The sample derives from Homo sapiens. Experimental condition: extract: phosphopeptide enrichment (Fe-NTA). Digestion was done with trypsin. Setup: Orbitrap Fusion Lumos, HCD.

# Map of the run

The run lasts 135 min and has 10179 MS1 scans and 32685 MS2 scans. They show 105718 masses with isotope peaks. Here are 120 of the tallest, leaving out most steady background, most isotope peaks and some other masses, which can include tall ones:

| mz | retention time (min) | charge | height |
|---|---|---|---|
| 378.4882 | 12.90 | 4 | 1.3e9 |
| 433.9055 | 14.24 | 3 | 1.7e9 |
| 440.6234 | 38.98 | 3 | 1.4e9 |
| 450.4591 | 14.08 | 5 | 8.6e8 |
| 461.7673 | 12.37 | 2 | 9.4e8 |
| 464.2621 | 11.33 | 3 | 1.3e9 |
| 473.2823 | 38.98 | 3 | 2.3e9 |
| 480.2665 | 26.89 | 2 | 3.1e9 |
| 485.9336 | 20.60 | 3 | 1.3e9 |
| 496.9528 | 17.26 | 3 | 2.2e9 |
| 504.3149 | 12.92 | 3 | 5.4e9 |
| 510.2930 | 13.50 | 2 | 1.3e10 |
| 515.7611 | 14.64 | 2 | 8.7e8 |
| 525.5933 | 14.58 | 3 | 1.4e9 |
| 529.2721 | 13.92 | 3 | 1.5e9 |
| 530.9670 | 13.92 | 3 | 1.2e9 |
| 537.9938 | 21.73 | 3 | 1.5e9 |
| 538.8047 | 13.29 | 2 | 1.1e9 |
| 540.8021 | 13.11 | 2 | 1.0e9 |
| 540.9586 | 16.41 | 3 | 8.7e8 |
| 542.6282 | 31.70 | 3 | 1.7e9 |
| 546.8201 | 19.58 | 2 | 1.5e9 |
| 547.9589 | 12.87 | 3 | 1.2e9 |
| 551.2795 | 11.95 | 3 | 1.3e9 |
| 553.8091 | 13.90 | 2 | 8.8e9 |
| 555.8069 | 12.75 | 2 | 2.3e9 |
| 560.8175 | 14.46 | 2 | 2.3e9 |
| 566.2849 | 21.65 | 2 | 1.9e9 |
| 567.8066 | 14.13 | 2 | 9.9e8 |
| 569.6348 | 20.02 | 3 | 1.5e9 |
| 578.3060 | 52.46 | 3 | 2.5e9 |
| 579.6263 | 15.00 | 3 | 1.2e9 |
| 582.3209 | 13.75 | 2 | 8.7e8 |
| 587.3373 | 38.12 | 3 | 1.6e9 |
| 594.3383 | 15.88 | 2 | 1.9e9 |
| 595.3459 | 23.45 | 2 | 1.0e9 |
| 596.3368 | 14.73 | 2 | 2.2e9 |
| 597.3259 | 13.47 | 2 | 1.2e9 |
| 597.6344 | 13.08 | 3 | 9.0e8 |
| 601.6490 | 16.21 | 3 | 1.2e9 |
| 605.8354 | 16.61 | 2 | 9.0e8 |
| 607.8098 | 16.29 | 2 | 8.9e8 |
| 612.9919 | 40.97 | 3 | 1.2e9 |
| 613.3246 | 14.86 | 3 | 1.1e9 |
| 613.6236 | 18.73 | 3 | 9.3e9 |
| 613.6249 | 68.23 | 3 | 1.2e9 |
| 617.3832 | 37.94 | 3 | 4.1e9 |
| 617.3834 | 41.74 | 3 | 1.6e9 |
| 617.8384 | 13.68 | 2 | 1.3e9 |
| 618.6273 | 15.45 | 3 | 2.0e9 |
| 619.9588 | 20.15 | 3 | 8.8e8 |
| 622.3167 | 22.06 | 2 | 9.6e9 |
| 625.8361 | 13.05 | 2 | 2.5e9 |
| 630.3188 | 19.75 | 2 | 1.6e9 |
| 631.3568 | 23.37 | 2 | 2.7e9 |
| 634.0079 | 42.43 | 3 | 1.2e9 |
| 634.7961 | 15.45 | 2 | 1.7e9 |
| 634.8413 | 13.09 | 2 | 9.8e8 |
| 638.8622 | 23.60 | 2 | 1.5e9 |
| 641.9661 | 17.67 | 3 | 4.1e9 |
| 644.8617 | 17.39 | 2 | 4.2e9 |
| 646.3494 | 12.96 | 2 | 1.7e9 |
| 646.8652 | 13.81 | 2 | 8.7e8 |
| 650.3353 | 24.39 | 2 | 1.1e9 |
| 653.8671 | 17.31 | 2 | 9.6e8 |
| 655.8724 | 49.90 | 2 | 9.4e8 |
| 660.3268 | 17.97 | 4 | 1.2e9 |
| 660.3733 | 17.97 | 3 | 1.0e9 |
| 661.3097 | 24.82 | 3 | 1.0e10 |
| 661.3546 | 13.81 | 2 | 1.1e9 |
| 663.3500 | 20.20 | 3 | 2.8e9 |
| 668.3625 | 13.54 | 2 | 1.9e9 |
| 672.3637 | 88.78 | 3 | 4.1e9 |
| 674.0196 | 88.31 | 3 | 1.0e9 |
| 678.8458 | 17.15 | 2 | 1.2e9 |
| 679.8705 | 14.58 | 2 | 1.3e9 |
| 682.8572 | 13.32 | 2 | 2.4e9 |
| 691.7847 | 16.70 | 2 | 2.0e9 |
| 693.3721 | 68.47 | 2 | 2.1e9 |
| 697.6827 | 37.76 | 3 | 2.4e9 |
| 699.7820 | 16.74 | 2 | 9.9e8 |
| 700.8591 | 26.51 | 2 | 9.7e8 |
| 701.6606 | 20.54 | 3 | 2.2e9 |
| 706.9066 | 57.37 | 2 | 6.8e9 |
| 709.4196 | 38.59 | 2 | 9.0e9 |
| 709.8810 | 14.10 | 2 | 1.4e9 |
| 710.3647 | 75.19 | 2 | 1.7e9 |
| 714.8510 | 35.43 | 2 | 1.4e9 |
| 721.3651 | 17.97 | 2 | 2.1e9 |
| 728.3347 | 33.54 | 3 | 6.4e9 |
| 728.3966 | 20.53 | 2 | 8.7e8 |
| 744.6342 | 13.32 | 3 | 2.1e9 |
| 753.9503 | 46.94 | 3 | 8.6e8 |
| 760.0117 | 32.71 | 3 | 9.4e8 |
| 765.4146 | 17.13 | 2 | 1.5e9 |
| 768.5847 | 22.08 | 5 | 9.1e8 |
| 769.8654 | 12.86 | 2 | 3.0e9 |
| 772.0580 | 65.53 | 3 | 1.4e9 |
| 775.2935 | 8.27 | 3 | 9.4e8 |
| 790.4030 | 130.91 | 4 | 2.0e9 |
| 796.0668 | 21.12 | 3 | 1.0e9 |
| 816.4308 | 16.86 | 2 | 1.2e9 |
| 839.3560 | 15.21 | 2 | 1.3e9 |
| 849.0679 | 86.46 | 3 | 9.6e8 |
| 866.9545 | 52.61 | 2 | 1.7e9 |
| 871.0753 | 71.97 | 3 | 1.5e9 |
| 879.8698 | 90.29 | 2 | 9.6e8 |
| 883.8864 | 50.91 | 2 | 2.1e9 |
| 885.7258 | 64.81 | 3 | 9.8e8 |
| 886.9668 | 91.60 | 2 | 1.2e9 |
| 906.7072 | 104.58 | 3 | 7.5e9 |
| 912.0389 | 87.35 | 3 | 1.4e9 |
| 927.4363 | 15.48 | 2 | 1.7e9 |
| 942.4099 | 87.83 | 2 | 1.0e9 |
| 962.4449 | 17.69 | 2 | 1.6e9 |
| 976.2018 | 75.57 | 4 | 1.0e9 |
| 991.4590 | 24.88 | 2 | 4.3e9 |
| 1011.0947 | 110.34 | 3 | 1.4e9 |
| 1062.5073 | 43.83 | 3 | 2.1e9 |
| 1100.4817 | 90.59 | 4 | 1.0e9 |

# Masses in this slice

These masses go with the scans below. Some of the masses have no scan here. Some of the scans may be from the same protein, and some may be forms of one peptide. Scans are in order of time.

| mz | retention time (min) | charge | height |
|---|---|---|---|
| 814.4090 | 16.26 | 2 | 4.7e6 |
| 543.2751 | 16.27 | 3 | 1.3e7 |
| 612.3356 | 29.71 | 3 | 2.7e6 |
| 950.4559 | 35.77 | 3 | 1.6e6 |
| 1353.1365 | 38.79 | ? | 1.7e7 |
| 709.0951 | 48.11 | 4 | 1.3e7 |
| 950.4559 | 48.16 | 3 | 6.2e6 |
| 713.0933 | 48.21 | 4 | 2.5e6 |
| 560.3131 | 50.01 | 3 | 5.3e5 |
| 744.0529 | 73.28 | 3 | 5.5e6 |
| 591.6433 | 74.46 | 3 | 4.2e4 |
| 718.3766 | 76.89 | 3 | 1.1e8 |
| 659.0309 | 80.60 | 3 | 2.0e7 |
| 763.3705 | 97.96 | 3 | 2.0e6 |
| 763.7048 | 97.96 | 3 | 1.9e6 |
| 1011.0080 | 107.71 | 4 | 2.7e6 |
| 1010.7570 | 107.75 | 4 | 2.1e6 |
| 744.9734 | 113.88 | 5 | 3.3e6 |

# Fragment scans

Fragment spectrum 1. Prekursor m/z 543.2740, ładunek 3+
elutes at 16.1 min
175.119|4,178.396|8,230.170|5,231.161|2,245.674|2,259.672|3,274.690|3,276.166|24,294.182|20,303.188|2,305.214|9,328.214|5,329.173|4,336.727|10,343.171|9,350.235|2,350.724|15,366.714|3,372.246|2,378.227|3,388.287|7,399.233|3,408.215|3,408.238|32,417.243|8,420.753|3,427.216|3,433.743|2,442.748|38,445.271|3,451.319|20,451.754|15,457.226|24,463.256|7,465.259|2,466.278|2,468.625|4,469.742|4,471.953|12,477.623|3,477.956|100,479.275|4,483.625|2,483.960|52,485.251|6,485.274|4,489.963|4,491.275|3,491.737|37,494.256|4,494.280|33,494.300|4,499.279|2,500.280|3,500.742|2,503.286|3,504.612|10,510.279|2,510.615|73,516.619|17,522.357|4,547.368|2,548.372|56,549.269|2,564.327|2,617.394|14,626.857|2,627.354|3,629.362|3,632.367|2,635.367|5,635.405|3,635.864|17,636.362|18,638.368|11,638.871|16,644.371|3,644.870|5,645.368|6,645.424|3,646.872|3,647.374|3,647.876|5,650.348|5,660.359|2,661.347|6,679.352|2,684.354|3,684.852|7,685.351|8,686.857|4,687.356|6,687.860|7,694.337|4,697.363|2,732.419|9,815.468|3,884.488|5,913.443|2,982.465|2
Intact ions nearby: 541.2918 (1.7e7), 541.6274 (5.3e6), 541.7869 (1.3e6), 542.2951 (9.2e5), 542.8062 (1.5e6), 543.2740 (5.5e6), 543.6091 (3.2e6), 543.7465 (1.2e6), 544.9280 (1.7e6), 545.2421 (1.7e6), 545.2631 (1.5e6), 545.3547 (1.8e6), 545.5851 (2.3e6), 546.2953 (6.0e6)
Ion assignments:
- parent-98^3+, 510.615
- y2, 548.372
- b6-98^2+, 491.737
- b5-98^2+, 408.238
- b5^2+, 457.226
- b3-98^2+, 294.182
- y1, 451.319
- b4-98^2+, 350.724
- y3-98, 617.394
- b3^2+, 343.171
- y4-98, 732.419
- cleaved tag, 305.214
- y2^2+, 274.690
- b5-98, 815.468
- y4-98^2+, 366.714
- b2^2+, 259.672
- y3-18, 697.363
- b6-98, 982.465
- b1^2+, 231.161
- b5, 913.443
Leading candidate: [TMTpro]-RGS[Phospho]IDS[Phospho]PK[TMTpro], very high
Protein: Zinc finger protein 40 (HIVEP1, P15822)

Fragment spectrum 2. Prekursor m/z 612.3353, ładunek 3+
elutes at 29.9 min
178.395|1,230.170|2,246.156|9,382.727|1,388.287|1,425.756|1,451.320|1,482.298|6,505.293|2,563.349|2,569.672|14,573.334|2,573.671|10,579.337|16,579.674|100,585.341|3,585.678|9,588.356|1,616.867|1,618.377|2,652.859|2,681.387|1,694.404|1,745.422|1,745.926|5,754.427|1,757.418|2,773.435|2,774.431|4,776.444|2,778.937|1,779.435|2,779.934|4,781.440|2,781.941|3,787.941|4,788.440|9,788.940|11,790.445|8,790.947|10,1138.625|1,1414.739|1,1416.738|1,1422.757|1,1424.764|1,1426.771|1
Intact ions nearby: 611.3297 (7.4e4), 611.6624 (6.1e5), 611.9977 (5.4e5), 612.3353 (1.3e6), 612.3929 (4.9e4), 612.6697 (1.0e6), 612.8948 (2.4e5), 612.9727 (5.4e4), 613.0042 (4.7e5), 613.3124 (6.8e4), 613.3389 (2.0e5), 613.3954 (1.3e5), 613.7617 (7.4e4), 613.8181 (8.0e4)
Ion assignments:
- parent-98^3+, 579.674
- y5^2+, 482.298
- b5-98, 774.431
- b2, 505.293
- b3, 618.377
- y8-98^2+, 616.867
- y1, 451.320
- y3, 694.404
- y4^2+, 425.756
- y9-98^2+, 681.387
Leading candidate: [TMTpro]-AEISS[Phospho]IRENK[TMTpro], low; else [TMTpro]-AEIS[Phospho]SIRENK[TMTpro], low
Localization is not certain.
Protein: Ankycorbin (RAI14, Q9P0K7)

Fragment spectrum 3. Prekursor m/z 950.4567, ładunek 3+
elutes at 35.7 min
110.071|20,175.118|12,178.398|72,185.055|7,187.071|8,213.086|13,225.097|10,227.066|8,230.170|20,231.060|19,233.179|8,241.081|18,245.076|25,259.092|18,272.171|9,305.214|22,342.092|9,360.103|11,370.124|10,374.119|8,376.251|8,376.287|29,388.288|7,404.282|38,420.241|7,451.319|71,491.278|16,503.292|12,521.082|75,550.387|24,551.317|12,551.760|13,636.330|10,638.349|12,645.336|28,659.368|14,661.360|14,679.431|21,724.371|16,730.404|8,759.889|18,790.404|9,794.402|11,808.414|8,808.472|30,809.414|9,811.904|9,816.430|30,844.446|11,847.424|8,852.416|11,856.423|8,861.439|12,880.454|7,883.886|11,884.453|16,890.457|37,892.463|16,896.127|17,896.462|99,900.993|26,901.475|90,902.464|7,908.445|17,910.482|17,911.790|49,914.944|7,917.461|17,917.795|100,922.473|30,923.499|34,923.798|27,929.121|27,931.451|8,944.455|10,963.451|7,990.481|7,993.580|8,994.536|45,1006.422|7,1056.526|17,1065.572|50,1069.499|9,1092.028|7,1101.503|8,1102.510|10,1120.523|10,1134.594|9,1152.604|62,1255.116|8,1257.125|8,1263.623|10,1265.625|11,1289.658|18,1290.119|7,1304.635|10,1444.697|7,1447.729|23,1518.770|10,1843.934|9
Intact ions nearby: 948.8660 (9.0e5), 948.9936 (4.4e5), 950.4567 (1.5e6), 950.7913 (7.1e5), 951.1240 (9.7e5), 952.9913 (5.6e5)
Ion assignments:
- parent-98^3+, 917.795
- y1, 451.319
- y8, 1152.604
- y7, 1065.572
- y6, 994.536
- b1, 404.282
- y5, 923.499
- y15^2+, 922.473
- y4, 808.472
- y13^2+, 816.430
- a1, 376.287
- y9^2+, 645.336
- parent-64^3+, 929.121
- internal DE, 245.076
- y2, 550.387
- y11, 1447.729
- cleaved tag, 305.214
- y3, 679.431
- imm. H, 110.071
- internal EE, 259.092
- y9, 1289.658
- internal EE-18, 241.081
- y12^2+, 759.889
- b6-98, 908.445
- y11^2+, 724.371
- internal PD, 213.086
- b3, 638.349
- b2, 551.317
- b5-98, 794.402
- b14-18^2+, 883.886
- b8-98, 1120.523
- y12, 1518.770
- internal HS, 225.097
- y9-18^2+, 636.330
- parent-18^3+, 944.455
- b10-98, 1304.635
- y8-18, 1134.594
- y15, 1843.934
- internal DEE, 374.119
- internal DE-18, 227.066
- b19-98^2+, 1101.503
- internal AD, 187.071
- b6, 1006.422
- b16-98^2+, 914.944
Leading candidate: [TMTpro]-VM[Oxidation]SS[Phospho]SNPDLAGTHSAADEEVK[TMTpro], moderate; else [TMTpro]-VM[Oxidation]SSS[Phospho]NPDLAGTHSAADEEVK[TMTpro], very low
Localization is not certain.
Protein: Dedicator of cytokinesis protein 8 (DOCK8, Q8NF50)

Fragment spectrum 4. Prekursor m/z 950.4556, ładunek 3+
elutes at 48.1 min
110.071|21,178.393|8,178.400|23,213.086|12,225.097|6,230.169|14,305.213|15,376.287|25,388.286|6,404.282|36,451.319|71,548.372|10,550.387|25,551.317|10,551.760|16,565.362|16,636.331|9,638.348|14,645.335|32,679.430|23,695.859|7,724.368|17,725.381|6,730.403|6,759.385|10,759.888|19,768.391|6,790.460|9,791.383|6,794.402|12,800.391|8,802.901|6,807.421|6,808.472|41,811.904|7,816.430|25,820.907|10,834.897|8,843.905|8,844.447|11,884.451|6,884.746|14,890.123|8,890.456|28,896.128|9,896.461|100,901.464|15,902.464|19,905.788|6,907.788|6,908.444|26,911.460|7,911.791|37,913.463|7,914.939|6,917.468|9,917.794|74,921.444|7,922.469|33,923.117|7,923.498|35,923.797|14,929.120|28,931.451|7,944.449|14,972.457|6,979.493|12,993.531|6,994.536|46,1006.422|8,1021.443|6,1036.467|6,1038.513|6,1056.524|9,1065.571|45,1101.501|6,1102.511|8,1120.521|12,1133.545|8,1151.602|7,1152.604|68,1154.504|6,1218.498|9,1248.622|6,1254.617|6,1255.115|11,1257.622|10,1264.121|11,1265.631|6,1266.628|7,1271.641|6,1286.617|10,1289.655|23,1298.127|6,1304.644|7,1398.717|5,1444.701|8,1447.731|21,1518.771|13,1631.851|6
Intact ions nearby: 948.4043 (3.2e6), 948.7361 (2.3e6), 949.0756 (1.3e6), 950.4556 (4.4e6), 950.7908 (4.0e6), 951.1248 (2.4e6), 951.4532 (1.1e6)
Ion assignments:
- parent-98^3+, 917.794
- y1, 451.319
- y8, 1152.604
- y6, 994.536
- y7, 1065.571
- y4, 808.472
- b1, 404.282
- y5, 923.498
- y15^2+, 922.469
- y9^2+, 645.335
- parent-64^3+, 929.120
- b6-98, 908.444
- y13^2+, 816.430
- a1, 376.287
- y2, 550.387
- y9, 1289.655
- y3, 679.430
- imm. H, 110.071
- y11, 1447.731
- y12^2+, 759.888
- y11^2+, 724.368
- cleaved tag, 305.213
- b3, 638.348
- parent-18^3+, 944.449
- y12, 1518.771
- b8-98, 1120.521
- b5-98, 794.402
- internal PD, 213.086
- y16^2+, 979.493
- b2, 551.317
- b8, 1218.498
- y4-18, 790.460
- y9-18^2+, 636.331
- b13-98^2+, 800.391
- b14-98^2+, 843.905
- b6, 1006.422
- y15-18^2+, 913.463
- b10-98, 1304.644
- y10^2+, 695.859
- b17^2+, 1021.443
- b19-98^2+, 1101.501
- b17-98^2+, 972.457
- b16-98^2+, 914.939
- b4, 725.381
- y13-18^2+, 807.421
- y9-18, 1271.641
- b8-64, 1154.504
- y13, 1631.851
- internal HS, 225.097
Leading candidate: [TMTpro]-VM[Oxidation]SSS[Phospho]NPDLAGTHSAADEEVK[TMTpro], high; else [TMTpro]-VM[Oxidation]SS[Phospho]SNPDLAGTHSAADEEVK[TMTpro], very low
Localization is not certain.
Protein: Dedicator of cytokinesis protein 8 (DOCK8, Q8NF50)

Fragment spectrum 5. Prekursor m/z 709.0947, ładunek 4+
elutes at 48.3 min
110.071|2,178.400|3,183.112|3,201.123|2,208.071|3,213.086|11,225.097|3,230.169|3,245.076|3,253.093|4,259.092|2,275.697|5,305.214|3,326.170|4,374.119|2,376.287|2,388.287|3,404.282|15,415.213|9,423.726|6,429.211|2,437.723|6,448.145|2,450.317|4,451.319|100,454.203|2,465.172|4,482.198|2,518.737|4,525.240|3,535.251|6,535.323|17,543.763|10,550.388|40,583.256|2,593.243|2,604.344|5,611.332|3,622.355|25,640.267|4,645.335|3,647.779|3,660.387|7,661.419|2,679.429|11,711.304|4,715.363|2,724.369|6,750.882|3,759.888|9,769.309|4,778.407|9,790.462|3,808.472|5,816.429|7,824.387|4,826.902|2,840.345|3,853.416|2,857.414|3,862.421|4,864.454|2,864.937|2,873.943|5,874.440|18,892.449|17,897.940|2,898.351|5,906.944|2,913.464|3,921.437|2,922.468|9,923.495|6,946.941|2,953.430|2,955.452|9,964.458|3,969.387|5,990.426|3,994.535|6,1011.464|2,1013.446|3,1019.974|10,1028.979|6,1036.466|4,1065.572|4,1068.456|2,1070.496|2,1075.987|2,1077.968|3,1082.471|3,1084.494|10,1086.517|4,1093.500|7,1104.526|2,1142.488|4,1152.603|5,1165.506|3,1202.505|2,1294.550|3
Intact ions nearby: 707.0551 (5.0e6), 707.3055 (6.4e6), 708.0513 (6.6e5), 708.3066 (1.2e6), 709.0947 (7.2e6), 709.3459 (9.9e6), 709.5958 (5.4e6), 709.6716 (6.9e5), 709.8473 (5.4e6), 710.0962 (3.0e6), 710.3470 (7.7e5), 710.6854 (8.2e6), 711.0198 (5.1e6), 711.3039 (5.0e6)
Compared with scan 4, the neutral mass is about 16.00 Da lighter. The peaks in common include that scan's y6, y7, y8, y9^2+, y11^2+, y12^2+, y13^2+ and y15^2+. Shifted by that mass, divided by the ion's charge: scan 4's b2 to 535.323, b3 to 622.355, b6 to 990.426, b8 to 1202.505, b17^2+ to 1013.446.
Ion assignments:
- y1, 451.319
- y2, 550.388
- b3, 622.355
- b2, 535.323
- b6-98, 892.449
- b1, 404.282
- y3, 679.429
- internal PD, 213.086
- b5-98, 778.407
- y15^2+, 922.468
- y12^2+, 759.888
- y13^2+, 816.429
- b19-98^2+, 1093.500
- y6, 994.535
- b18-98^2+, 1028.979
- y11^2+, 724.369
- y5, 923.495
- y14^2+, 873.943
- y8, 1152.603
- y4, 808.472
- b3-18, 604.344
- y2^2+, 275.697
- b19^2+, 1142.488
- y7, 1065.572
- internal PDL, 326.170
- b17-98^2+, 964.458
- cleaved tag, 305.214
- internal HS, 225.097
- y4-18, 790.462
- b6, 990.426
- y9^2+, 645.335
- b18^2+, 1077.968
- internal DE, 245.076
- y15-18^2+, 913.464
- y12-18^2+, 750.882
- b17^2+, 1013.446
- y3-18, 661.419
- a1, 376.287
- imm. H, 110.071
- b8, 1202.505
- y14-18^2+, 864.937
- internal EE, 259.092
- b8-98, 1104.526
- y11-18^2+, 715.363
- b16-98^2+, 906.944
- internal DEE, 374.119
Leading candidate: [TMTpro]-VMSSS[Phospho]NPDLAGTHSAADEEVK[TMTpro], low; else [TMTpro]-VMSS[Phospho]SNPDLAGTHSAADEEVK[TMTpro], low
Localization is not certain.
Protein: Dedicator of cytokinesis protein 8 (DOCK8, Q8NF50)

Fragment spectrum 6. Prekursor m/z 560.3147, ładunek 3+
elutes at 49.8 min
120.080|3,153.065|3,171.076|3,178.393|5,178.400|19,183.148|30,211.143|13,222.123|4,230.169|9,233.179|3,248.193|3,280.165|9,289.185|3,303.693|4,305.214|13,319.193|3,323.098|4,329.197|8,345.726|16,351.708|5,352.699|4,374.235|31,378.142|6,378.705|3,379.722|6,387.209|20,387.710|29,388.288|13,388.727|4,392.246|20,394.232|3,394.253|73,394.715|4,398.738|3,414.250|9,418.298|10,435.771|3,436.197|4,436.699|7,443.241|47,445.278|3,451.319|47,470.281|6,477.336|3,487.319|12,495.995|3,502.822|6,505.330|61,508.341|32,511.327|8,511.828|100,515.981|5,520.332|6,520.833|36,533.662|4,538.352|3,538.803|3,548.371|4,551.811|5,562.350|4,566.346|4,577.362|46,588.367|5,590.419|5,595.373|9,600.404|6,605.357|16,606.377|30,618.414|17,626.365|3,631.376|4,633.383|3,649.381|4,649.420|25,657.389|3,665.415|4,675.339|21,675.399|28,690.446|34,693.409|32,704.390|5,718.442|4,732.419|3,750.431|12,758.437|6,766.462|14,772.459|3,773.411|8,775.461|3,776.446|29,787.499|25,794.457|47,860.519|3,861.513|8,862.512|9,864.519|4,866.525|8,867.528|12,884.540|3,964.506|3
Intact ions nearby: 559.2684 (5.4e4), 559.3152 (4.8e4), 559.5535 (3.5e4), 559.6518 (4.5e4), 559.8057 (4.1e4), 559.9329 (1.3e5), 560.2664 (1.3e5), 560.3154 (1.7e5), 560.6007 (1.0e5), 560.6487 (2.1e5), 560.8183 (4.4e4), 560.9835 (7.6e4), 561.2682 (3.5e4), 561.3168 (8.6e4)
Ion assignments:
- y5-98^2+, 394.253
- b2, 505.330
- b5, 794.457
- y5^2+, 443.241
- y1, 451.319
- y3-98, 577.362
- y4-98, 690.446
- b4, 693.409
- y2, 508.341
- b3, 606.377
- internal PL-28, 183.148
- b5-18, 776.446
- b4-18, 675.399
- y5-98, 787.499
- y3, 675.339
- b1, 392.246
- y4-98^2+, 345.726
- a5, 766.462
- cleaved tag, 305.214
- internal PL, 211.143
- b2-18, 487.319
- internal PLS[Phospho], 378.142
- b3-18, 588.367
- y4^2+, 394.715
- a4, 665.415
- y3-98^2+, 289.185
- a2, 477.336
Leading candidate: [TMTpro]-SITSTPLS[Phospho]GK[TMTpro], very high
Protein: Ankycorbin (RAI14, Q9P0K7)

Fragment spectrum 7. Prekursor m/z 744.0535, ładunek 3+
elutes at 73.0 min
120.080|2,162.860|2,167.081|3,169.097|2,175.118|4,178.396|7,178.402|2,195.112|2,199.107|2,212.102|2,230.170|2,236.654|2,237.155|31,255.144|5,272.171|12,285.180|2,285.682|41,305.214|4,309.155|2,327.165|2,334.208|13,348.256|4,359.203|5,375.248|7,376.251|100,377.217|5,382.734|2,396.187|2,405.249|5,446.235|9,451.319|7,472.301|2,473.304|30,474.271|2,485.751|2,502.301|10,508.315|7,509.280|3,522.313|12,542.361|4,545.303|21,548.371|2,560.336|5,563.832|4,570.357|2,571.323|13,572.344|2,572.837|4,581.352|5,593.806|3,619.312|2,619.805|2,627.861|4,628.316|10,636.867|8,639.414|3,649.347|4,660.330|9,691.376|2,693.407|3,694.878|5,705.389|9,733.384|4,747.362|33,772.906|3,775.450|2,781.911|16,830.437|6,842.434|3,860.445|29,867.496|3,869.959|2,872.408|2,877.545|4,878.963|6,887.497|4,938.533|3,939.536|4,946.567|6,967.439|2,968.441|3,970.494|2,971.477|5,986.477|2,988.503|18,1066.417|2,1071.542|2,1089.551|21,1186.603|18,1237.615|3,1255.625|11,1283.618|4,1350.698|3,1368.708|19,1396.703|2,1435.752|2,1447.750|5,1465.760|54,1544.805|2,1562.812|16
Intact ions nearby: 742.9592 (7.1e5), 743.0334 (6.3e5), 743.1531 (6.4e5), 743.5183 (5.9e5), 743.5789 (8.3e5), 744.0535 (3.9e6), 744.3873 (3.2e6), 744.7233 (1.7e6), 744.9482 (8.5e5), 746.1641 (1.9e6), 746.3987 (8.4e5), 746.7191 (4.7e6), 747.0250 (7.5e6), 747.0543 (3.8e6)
Ion assignments:
- b1, 376.251
- y7, 747.362
- b2, 473.304
- y8, 860.445
- y5, 545.303
- y10, 1089.551
- y13-98, 1368.708
- y9, 988.503
- y11, 1186.603
- y15-98^2+, 781.911
- y15-98, 1562.812
- y2, 272.171
- y12-98, 1255.625
- internal PPPPI, 502.301
- y12-98^2+, 628.316
- y6, 660.330
- y4, 446.235
- y16-98^2+, 830.437
- b7-98, 946.567
- y17-98^2+, 878.963
- y3, 359.203
- internal PPPI, 405.249
- y9-17, 971.477
- y2-17, 255.144
- y14-98^2+, 733.384
- b6, 877.545
- cleaved tag, 305.214
- a1, 348.256
- y1, 175.118
- a3, 542.361
- y11^2+, 593.806
- y8-18, 842.434
- internal PTQ, 327.165
- y9-18, 970.494
- internal PP, 195.112
- y10-18, 1071.542
- y9-18^2+, 485.751
- internal PT, 199.107
- internal PTQ-18, 309.155
- b3, 570.357
Leading candidate: [TMTpro]-APPPPIS[Phospho]PTQLSDVSSPR, very high
Protein: Ankycorbin (RAI14, Q9P0K7)

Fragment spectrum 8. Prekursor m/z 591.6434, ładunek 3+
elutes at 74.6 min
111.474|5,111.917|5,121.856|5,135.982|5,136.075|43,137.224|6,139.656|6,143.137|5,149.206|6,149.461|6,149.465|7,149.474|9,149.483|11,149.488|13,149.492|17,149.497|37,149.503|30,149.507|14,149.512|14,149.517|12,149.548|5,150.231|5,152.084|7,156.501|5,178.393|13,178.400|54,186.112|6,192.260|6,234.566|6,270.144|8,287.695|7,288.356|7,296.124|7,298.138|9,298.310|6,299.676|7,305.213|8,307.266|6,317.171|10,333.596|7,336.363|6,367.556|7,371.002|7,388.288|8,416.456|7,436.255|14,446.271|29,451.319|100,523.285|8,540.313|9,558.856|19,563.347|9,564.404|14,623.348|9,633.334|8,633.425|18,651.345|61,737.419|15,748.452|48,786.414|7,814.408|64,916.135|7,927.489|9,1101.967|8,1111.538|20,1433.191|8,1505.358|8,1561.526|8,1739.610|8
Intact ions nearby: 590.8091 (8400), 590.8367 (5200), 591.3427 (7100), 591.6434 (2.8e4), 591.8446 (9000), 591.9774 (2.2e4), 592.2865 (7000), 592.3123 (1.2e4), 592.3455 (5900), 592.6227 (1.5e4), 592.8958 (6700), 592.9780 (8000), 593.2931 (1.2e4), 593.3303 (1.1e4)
Ion assignments:
- y1, 451.319
- b4, 814.408
- b3, 651.345
- y4-98, 748.452
- imm. Y, 136.075
- b7-98, 1111.538
- y3-98, 633.425
- y2, 564.404
- b1, 436.255
- a3, 623.348
- b5, 927.489
- cleaved tag, 305.213
- b2, 523.285
- b3-18, 633.334
- a4, 786.414
Leading candidate: [TMTpro]-MSQYLDS[Phospho]LK[TMTpro], very high
Protein: NADH-cytochrome b5 reductase 1 (CYB5R1, Q9UHQ9)

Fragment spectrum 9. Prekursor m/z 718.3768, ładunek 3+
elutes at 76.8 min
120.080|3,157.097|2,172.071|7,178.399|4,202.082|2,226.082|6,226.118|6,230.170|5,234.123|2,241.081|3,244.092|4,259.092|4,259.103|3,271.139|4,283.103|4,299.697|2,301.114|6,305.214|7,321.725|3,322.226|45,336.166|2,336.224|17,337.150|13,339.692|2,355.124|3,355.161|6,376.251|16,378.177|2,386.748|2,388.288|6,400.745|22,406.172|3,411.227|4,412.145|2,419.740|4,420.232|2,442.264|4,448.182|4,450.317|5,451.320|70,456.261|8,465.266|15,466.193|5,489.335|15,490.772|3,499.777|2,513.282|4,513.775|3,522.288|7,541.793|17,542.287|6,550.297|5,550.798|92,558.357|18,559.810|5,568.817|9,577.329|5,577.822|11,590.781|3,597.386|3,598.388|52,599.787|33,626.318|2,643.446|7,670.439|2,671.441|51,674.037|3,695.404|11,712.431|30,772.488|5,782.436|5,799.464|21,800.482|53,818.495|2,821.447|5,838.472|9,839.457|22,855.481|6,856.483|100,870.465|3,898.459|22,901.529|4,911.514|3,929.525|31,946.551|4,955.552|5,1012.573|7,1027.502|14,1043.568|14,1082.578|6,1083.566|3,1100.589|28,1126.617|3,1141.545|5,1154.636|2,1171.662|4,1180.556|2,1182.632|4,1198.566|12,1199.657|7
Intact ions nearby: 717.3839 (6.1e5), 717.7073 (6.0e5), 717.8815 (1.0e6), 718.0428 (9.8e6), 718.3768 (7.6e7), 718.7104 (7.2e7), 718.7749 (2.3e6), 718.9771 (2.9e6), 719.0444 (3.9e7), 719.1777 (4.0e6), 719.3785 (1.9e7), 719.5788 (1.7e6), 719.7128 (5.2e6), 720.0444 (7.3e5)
Ion assignments:
- y5, 856.483
- y1, 451.320
- b5-98, 800.482
- y2, 598.388
- b4-98, 671.441
- b6-98, 929.525
- y3, 712.431
- b8-98, 1100.589
- b5, 898.459
- y5-17, 839.457
- y4, 799.464
- b3-98, 558.357
- b1, 376.251
- b2, 489.335
- b7-98, 1043.568
- b6, 1027.502
- b8, 1198.566
- y3-17, 695.404
- y5-18, 838.472
- internal NG, 172.071
- cleaved tag, 305.214
- y7, 1012.573
- b9-98, 1199.657
- internal EN-18, 226.082
- internal ENG, 301.114
- y6, 955.552
- b7, 1141.545
- y4-17, 782.436
- internal EE, 259.092
- y5-18^2+, 419.740
- internal NGV, 271.139
- internal EN, 244.092
- internal ENG-18, 283.103
- internal GSN, 259.103
- internal EE-18, 241.081
- imm. F, 120.080
- y8, 1126.617
- a5, 870.465
- internal GSNF, 406.172
- internal SN, 202.082
- b8-18, 1180.556
- y2^2+, 299.697
- y5-17^2+, 420.232
- internal GV, 157.097
Leading candidate: [TMTpro]-ALS[Phospho]LEENGVGSNFK[TMTpro], very high
Protein: Dedicator of cytokinesis protein 8 (DOCK8, Q8NF50)

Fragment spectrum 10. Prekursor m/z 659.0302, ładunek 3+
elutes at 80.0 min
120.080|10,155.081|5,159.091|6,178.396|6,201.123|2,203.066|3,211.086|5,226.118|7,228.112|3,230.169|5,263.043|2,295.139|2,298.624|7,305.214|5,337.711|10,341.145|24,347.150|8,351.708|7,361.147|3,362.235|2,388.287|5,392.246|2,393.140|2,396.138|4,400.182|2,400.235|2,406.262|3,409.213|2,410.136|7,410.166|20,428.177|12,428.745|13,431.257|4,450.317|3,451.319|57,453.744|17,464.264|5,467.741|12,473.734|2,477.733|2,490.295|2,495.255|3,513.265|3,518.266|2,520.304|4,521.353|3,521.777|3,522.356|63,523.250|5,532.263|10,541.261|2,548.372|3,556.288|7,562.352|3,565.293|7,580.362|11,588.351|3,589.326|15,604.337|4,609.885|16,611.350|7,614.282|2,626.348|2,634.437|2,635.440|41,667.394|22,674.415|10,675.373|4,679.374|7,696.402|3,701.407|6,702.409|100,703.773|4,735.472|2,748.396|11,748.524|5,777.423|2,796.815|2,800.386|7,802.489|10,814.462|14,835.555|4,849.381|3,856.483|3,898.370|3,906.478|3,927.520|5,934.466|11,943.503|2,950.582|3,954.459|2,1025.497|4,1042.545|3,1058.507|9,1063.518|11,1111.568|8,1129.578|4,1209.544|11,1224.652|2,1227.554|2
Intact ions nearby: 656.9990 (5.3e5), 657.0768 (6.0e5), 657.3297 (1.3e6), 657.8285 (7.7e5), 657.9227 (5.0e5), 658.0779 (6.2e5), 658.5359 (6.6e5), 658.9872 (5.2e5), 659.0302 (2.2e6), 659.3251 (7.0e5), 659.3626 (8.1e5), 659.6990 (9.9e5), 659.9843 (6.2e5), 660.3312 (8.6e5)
Ion assignments: -
Leading candidate: none found

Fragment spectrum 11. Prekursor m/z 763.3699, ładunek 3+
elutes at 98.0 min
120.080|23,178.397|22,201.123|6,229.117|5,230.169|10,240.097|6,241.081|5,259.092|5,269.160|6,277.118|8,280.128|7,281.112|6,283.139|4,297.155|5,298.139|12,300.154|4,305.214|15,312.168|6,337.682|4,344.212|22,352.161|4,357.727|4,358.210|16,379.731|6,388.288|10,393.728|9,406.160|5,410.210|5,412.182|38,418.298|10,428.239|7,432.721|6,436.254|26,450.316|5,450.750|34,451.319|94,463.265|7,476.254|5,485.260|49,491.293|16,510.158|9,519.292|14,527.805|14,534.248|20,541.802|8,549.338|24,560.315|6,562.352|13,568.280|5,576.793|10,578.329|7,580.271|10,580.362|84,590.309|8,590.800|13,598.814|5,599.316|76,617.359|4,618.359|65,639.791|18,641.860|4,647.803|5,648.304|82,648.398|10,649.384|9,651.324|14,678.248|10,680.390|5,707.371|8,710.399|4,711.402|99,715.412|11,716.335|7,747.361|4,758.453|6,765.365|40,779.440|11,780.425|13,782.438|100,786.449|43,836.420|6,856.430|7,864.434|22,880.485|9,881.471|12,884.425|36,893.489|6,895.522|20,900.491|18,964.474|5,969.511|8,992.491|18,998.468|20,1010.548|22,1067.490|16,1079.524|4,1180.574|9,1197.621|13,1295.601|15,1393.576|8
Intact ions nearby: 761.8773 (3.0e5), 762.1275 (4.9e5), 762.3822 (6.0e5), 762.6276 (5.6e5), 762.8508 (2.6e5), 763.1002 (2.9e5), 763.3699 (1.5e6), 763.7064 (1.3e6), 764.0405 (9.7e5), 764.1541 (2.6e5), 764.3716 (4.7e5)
Ion assignments:
- y4, 782.438
- y3, 711.402
- y1, 451.319
- y2, 580.362
- b3-98, 618.359
- b5-98, 786.449
- b5, 884.425
- b1, 436.254
- b2, 549.338
- y6, 1010.548
- y5, 895.522
- b6, 998.468
- b6-98, 900.491
- b7-98, 1067.490
- cleaved tag, 305.214
- b9-98, 1295.601
- y2-18, 562.352
- b4-98, 715.412
- internal PANS[Phospho]LD, 678.248
- internal NS[Phospho]LD, 510.158
- b8-98, 1180.574
- b9, 1393.576
- a5, 856.430
- b3, 716.335
- internal LD-28, 201.123
- internal LD, 229.117
- internal PAN, 283.139
- internal DIA, 300.154
Leading candidate: [TMTpro]-MLS[Phospho]PANS[Phospho]LDIAMEK[TMTpro], very high
Protein: Zinc finger protein 40 (HIVEP1, P15822)

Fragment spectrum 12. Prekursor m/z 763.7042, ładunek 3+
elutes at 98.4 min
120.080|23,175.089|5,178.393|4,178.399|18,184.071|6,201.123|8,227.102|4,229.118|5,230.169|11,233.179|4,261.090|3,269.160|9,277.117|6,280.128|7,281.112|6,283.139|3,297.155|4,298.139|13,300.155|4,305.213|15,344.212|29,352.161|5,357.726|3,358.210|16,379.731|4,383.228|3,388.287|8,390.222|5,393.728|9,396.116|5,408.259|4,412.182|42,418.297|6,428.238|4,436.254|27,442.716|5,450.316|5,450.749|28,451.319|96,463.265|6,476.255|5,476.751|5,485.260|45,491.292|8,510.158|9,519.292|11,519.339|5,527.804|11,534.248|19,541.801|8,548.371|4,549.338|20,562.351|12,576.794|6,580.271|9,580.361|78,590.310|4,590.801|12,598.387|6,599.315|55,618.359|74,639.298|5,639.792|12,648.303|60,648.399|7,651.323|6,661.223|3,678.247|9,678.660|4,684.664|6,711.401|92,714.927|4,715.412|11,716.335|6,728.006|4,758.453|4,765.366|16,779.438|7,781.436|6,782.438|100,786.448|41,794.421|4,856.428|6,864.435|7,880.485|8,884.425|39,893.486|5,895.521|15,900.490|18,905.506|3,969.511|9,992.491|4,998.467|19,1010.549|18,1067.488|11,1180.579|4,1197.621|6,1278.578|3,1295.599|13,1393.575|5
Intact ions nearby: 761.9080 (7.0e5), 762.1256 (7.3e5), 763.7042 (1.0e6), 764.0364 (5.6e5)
Ion assignments:
- y4, 782.438
- y1, 451.319
- y3, 711.401
- y2, 580.361
- b3-98, 618.359
- b5-98, 786.448
- b5, 884.425
- b1, 436.254
- b2, 549.338
- b6, 998.467
- b6-98, 900.490
- y6, 1010.549
- cleaved tag, 305.213
- y5, 895.521
- b9-98, 1295.599
- y2-18, 562.351
- b7-98, 1067.488
- b4-98, 715.412
- internal PANS[Phospho]LD, 678.247
- internal NS[Phospho]LD, 510.158
- internal LD-28, 201.123
- b3, 716.335
- a5, 856.428
- internal LD, 229.118
- b9, 1393.575
- internal S[Phospho]LD, 396.116
- a1, 408.259
- b8-98, 1180.579
- internal DIA, 300.155
- internal PAN, 283.139
- internal ME, 261.090
Leading candidate: [TMTpro]-MLS[Phospho]PANS[Phospho]LDIAMEK[TMTpro] picked at isotope +1, very high
Protein: Zinc finger protein 40 (HIVEP1, P15822)

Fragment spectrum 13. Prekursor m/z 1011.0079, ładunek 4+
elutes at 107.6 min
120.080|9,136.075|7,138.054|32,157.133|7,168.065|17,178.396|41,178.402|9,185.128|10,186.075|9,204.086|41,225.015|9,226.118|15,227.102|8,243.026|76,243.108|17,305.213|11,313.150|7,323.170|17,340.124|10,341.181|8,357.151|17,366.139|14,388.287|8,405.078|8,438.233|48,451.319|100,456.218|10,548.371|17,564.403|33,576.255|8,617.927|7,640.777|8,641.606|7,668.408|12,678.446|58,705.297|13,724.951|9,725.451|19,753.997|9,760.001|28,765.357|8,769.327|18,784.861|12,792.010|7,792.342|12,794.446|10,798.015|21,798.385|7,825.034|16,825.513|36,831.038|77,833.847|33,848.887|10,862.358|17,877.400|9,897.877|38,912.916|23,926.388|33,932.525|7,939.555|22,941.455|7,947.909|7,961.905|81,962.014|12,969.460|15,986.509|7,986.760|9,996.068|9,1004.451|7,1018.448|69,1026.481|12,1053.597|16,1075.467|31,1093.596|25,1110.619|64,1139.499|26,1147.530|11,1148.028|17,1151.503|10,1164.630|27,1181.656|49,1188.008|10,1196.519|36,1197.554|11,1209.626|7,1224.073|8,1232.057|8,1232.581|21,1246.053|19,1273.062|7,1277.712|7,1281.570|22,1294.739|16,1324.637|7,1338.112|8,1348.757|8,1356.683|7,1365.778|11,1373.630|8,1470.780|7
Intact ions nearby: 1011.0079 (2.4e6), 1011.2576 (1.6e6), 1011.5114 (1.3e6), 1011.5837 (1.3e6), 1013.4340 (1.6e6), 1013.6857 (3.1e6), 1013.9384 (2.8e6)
Ion assignments:
- y1, 451.319
- b15^2+, 961.905
- b16^2+, 1018.448
- y7, 1110.619
- y3, 678.446
- y8, 1181.656
- b13^2+, 897.877
- b19^2+, 1196.519
- y4, 825.513
- b11^2+, 833.847
- y2, 564.403
- b14^2+, 926.388
- b17^2+, 1075.467
- y8-17, 1164.630
- b18^2+, 1139.499
- y7-17, 1093.596
- b15-98^2+, 912.916
- b21^2+, 1281.570
- y5, 939.555
- b21-98^2+, 1232.581
- b20^2+, 1246.053
- b10^2+, 769.327
- b19-98^2+ isotope, 1148.028
- internal NQ, 243.108
- internal NQN, 357.151
- b12^2+, 862.358
- y9, 1294.739
- y6, 1053.597
- b16-98^2+, 969.460
- b9^2+, 705.297
- b11-98^2+, 784.861
- b17-98^2+, 1026.481
- y10, 1365.778
- cleaved tag, 305.213
- b19-98^2+, 1147.530
- b7, 1151.503
- b19-17^2+, 1188.008
- b13-98^2+, 848.887
- internal AI, 185.128
- internal NQNV, 456.218
- b4-18, 794.446
- b14-98^2+, 877.400
- imm. F, 120.080
- y10-17, 1348.757
- b7^2+, 576.255
- b23^2+, 1373.630
- b22^2+, 1338.112
- b8^2+, 640.777
- b23-98^2+, 1324.637
- y9-17, 1277.712
- b21-17^2+, 1273.062
- internal AI-28, 157.133
- imm. Y, 136.075
Leading candidate: [TMTpro]-YRTSGS[Phospho]DEEQEGAGAINQNVALAIAGNNFNLK[TMTpro] picked at isotope +1, low; else [TMTpro]-YRTS[Phospho]GSDEEQEGAGAINQNVALAIAGNNFNLK[TMTpro] picked at isotope +1, low; else [TMTpro]-YRT[Phospho]SGSDEEQEGAGAINQNVALAIAGNNFNLK[TMTpro] picked at isotope +1, very low
Localization is not certain.
Protein: Dedicator of cytokinesis protein 8 (DOCK8, Q8NF50)

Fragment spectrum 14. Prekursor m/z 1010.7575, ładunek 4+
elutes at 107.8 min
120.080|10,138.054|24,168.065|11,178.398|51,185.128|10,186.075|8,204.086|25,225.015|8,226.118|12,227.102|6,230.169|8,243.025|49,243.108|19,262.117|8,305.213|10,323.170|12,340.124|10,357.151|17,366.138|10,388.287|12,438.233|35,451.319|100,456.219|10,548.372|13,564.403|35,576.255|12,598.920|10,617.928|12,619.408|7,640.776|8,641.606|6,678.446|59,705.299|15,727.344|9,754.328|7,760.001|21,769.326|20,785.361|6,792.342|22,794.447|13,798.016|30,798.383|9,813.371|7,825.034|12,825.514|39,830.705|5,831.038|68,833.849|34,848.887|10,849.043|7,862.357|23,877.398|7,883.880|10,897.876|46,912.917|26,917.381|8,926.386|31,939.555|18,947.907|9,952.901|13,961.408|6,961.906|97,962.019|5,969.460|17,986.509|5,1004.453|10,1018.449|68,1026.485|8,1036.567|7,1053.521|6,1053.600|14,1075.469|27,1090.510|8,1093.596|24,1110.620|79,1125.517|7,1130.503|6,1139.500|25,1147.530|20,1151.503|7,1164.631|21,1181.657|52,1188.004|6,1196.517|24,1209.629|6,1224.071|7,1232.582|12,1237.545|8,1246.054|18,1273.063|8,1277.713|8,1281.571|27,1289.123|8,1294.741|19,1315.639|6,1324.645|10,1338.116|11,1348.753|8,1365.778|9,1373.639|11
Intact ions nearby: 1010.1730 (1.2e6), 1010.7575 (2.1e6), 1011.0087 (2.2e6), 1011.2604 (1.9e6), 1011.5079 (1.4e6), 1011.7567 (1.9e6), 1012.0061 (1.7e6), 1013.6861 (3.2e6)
Ion assignments:
- y1, 451.319
- b15^2+, 961.906
- y7, 1110.620
- b16^2+, 1018.449
- y3, 678.446
- y8, 1181.657
- b13^2+, 897.876
- y4, 825.514
- y2, 564.403
- b11^2+, 833.849
- b14^2+, 926.386
- b17^2+, 1075.469
- b21^2+, 1281.571
- b15-98^2+, 912.917
- b18^2+, 1139.500
- y7-17, 1093.596
- b19^2+, 1196.517
- b12^2+, 862.357
- y8-17, 1164.631
- b10^2+, 769.326
- b19-98^2+, 1147.530
- internal NQ, 243.108
- y9, 1294.741
- y5, 939.555
- b20^2+, 1246.054
- internal NQN, 357.151
- b16-98^2+, 969.460
- b9^2+, 705.299
- y6, 1053.600
- b4-98, 794.447
- b15-18^2+, 952.901
- b21-98^2+, 1232.582
- b7^2+, 576.255
- b23^2+, 1373.639
- b22^2+, 1338.116
- cleaved tag, 305.213
- imm. F, 120.080
- internal NQNV, 456.219
- b13-98^2+, 848.887
- b23-98^2+, 1324.645
- internal AI, 185.128
- y10, 1365.778
- y9-17, 1277.713
- y10-17, 1348.753
- b18-98^2+, 1090.510
- b22-98^2+, 1289.123
- b20-17^2+, 1237.545
- b17-98^2+, 1026.485
- b8^2+, 640.776
- internal NF, 262.117
- b14-18^2+, 917.381
- b21-17^2+, 1273.063
- b7, 1151.503
- y6-17, 1036.567
- b14-98^2+, 877.398
- b12-98^2+, 813.371
- b19-17^2+, 1188.004
- b7-98, 1053.521
- b18-18^2+, 1130.503
Leading candidate: [TMTpro]-YRTS[Phospho]GSDEEQEGAGAINQNVALAIAGNNFNLK[TMTpro], low; else [TMTpro]-YRTSGS[Phospho]DEEQEGAGAINQNVALAIAGNNFNLK[TMTpro], low; else [TMTpro]-YRT[Phospho]SGSDEEQEGAGAINQNVALAIAGNNFNLK[TMTpro], very low
Localization is not certain.
Protein: Dedicator of cytokinesis protein 8 (DOCK8, Q8NF50)

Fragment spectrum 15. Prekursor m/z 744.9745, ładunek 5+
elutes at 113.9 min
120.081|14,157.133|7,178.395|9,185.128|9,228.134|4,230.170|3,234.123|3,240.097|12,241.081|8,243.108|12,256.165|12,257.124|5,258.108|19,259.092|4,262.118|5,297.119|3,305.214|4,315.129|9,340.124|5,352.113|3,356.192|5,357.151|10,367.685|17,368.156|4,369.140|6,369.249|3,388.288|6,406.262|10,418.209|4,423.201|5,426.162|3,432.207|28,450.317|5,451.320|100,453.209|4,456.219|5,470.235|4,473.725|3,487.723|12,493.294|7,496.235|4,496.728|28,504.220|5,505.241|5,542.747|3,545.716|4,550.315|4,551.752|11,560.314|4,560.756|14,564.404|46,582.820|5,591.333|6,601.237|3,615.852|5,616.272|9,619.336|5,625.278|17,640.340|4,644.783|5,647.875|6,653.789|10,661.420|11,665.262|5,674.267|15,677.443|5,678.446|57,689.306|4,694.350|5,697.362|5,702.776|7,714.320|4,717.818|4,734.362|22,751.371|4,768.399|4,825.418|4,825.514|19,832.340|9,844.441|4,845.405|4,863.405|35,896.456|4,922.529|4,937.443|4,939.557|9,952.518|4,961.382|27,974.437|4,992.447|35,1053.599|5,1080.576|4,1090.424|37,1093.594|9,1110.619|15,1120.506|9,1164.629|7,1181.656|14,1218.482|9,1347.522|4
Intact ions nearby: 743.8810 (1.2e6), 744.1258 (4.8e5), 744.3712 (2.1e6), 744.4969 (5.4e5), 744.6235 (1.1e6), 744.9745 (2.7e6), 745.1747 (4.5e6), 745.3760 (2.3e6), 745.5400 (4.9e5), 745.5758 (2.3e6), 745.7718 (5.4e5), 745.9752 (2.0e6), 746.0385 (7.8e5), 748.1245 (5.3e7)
Ion assignments:
- y1, 451.320
- y3, 678.446
- y2, 564.404
- b7, 1090.424
- b7-98, 992.447
- b6-98, 863.405
- b6, 961.382
- b5-98, 734.362
- internal EQ, 258.108
- y4, 825.514
- y7, 1110.619
- y8, 1181.656
- imm. F, 120.081
- internal EQ-18, 240.097
- internal ALA, 256.165
- internal NQ, 243.108
- y3-17, 661.420
- internal NQN, 357.151
- b1, 406.262
- b5, 832.340
- b8-98, 1120.506
- b8, 1218.482
- internal AI, 185.128
- internal QEG, 315.129
- y5, 939.557
- y7-17, 1093.594
- internal EE-18, 241.081
- internal AI-28, 157.133
- y8-17, 1164.629
- b2, 493.294
- y8^2+, 591.333
- y9^2+, 647.875
- y8-17^2+, 582.820
- internal NQNV, 456.219
- b4-98, 619.336
- internal NF, 262.118
- y6, 1053.599
- internal INQ, 356.192
- internal GAGA, 257.124
- cleaved tag, 305.214
- internal IN, 228.134
- internal INQN, 470.235
- b3, 550.315
- internal EE, 259.092
- b9, 1347.522
- y5-17, 922.529
- internal NF-28, 234.123
- internal QEG-18, 297.119
- internal ALAI, 369.249
Leading candidate: [TMTpro]-TSGS[Phospho]DEEQEGAGAINQNVALAIAGNNFNLK[TMTpro], very high
Protein: Dedicator of cytokinesis protein 8 (DOCK8, Q8NF50)

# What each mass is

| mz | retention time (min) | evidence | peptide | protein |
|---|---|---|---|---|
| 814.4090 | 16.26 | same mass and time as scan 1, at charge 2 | [TMTpro]-RGS[Phospho]IDS[Phospho]PK[TMTpro] | HIVEP1 |
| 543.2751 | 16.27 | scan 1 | [TMTpro]-RGS[Phospho]IDS[Phospho]PK[TMTpro] | HIVEP1 |
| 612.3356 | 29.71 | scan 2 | [TMTpro]-AEISS[Phospho]IRENK[TMTpro] (site uncertain) | RAI14 |
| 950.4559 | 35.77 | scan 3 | [TMTpro]-VM[Oxidation]SS[Phospho]SNPDLAGTHSAADEEVK[TMTpro] (site uncertain) | DOCK8 |
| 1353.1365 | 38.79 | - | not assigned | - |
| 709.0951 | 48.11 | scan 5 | [TMTpro]-VMSSS[Phospho]NPDLAGTHSAADEEVK[TMTpro] (site uncertain) | DOCK8 |
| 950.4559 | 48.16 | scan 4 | [TMTpro]-VM[Oxidation]SSS[Phospho]NPDLAGTHSAADEEVK[TMTpro] (site uncertain) | DOCK8 |
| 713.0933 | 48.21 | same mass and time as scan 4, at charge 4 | [TMTpro]-VM[Oxidation]SSS[Phospho]NPDLAGTHSAADEEVK[TMTpro] (site uncertain) | DOCK8 |
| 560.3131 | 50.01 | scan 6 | [TMTpro]-SITSTPLS[Phospho]GK[TMTpro] | RAI14 |
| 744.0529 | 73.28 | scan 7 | [TMTpro]-APPPPIS[Phospho]PTQLSDVSSPR | RAI14 |
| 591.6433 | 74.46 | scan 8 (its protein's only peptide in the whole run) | [TMTpro]-MSQYLDS[Phospho]LK[TMTpro] | CYB5R1 (rests on one peptide) |
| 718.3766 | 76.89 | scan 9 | [TMTpro]-ALS[Phospho]LEENGVGSNFK[TMTpro] | DOCK8 |
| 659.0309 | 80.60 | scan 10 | not assigned | - |
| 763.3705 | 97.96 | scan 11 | [TMTpro]-MLS[Phospho]PANS[Phospho]LDIAMEK[TMTpro] | HIVEP1 |
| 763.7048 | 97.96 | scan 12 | [TMTpro]-MLS[Phospho]PANS[Phospho]LDIAMEK[TMTpro] picked at isotope +1 | HIVEP1 |
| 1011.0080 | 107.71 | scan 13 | [TMTpro]-YRTSGS[Phospho]DEEQEGAGAINQNVALAIAGNNFNLK[TMTpro] picked at isotope +1 (site uncertain) | DOCK8 |
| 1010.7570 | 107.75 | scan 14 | [TMTpro]-YRTS[Phospho]GSDEEQEGAGAINQNVALAIAGNNFNLK[TMTpro] (site uncertain) | DOCK8 |
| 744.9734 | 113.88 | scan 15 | [TMTpro]-TSGS[Phospho]DEEQEGAGAINQNVALAIAGNNFNLK[TMTpro] | DOCK8 |

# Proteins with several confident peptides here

- Scans 1, 11 and 12: 2 peptides of Zinc finger protein 40 (HIVEP1, P15822). These scans cover residues 777-784 and 1747-1760 of its 2718 residues.
- Scans 2, 6 and 7: 3 peptides of Ankycorbin (RAI14, Q9P0K7). These scans cover residues 275-302 and 314-323 of its 980 residues.
- Scans 3, 4, 5, 9, 13, 14 and 15: 4 peptides of Dedicator of cytokinesis protein 8 (DOCK8, Q8NF50). These scans cover residues 449-462, 900-920 and 1240-1271 of its 2099 residues.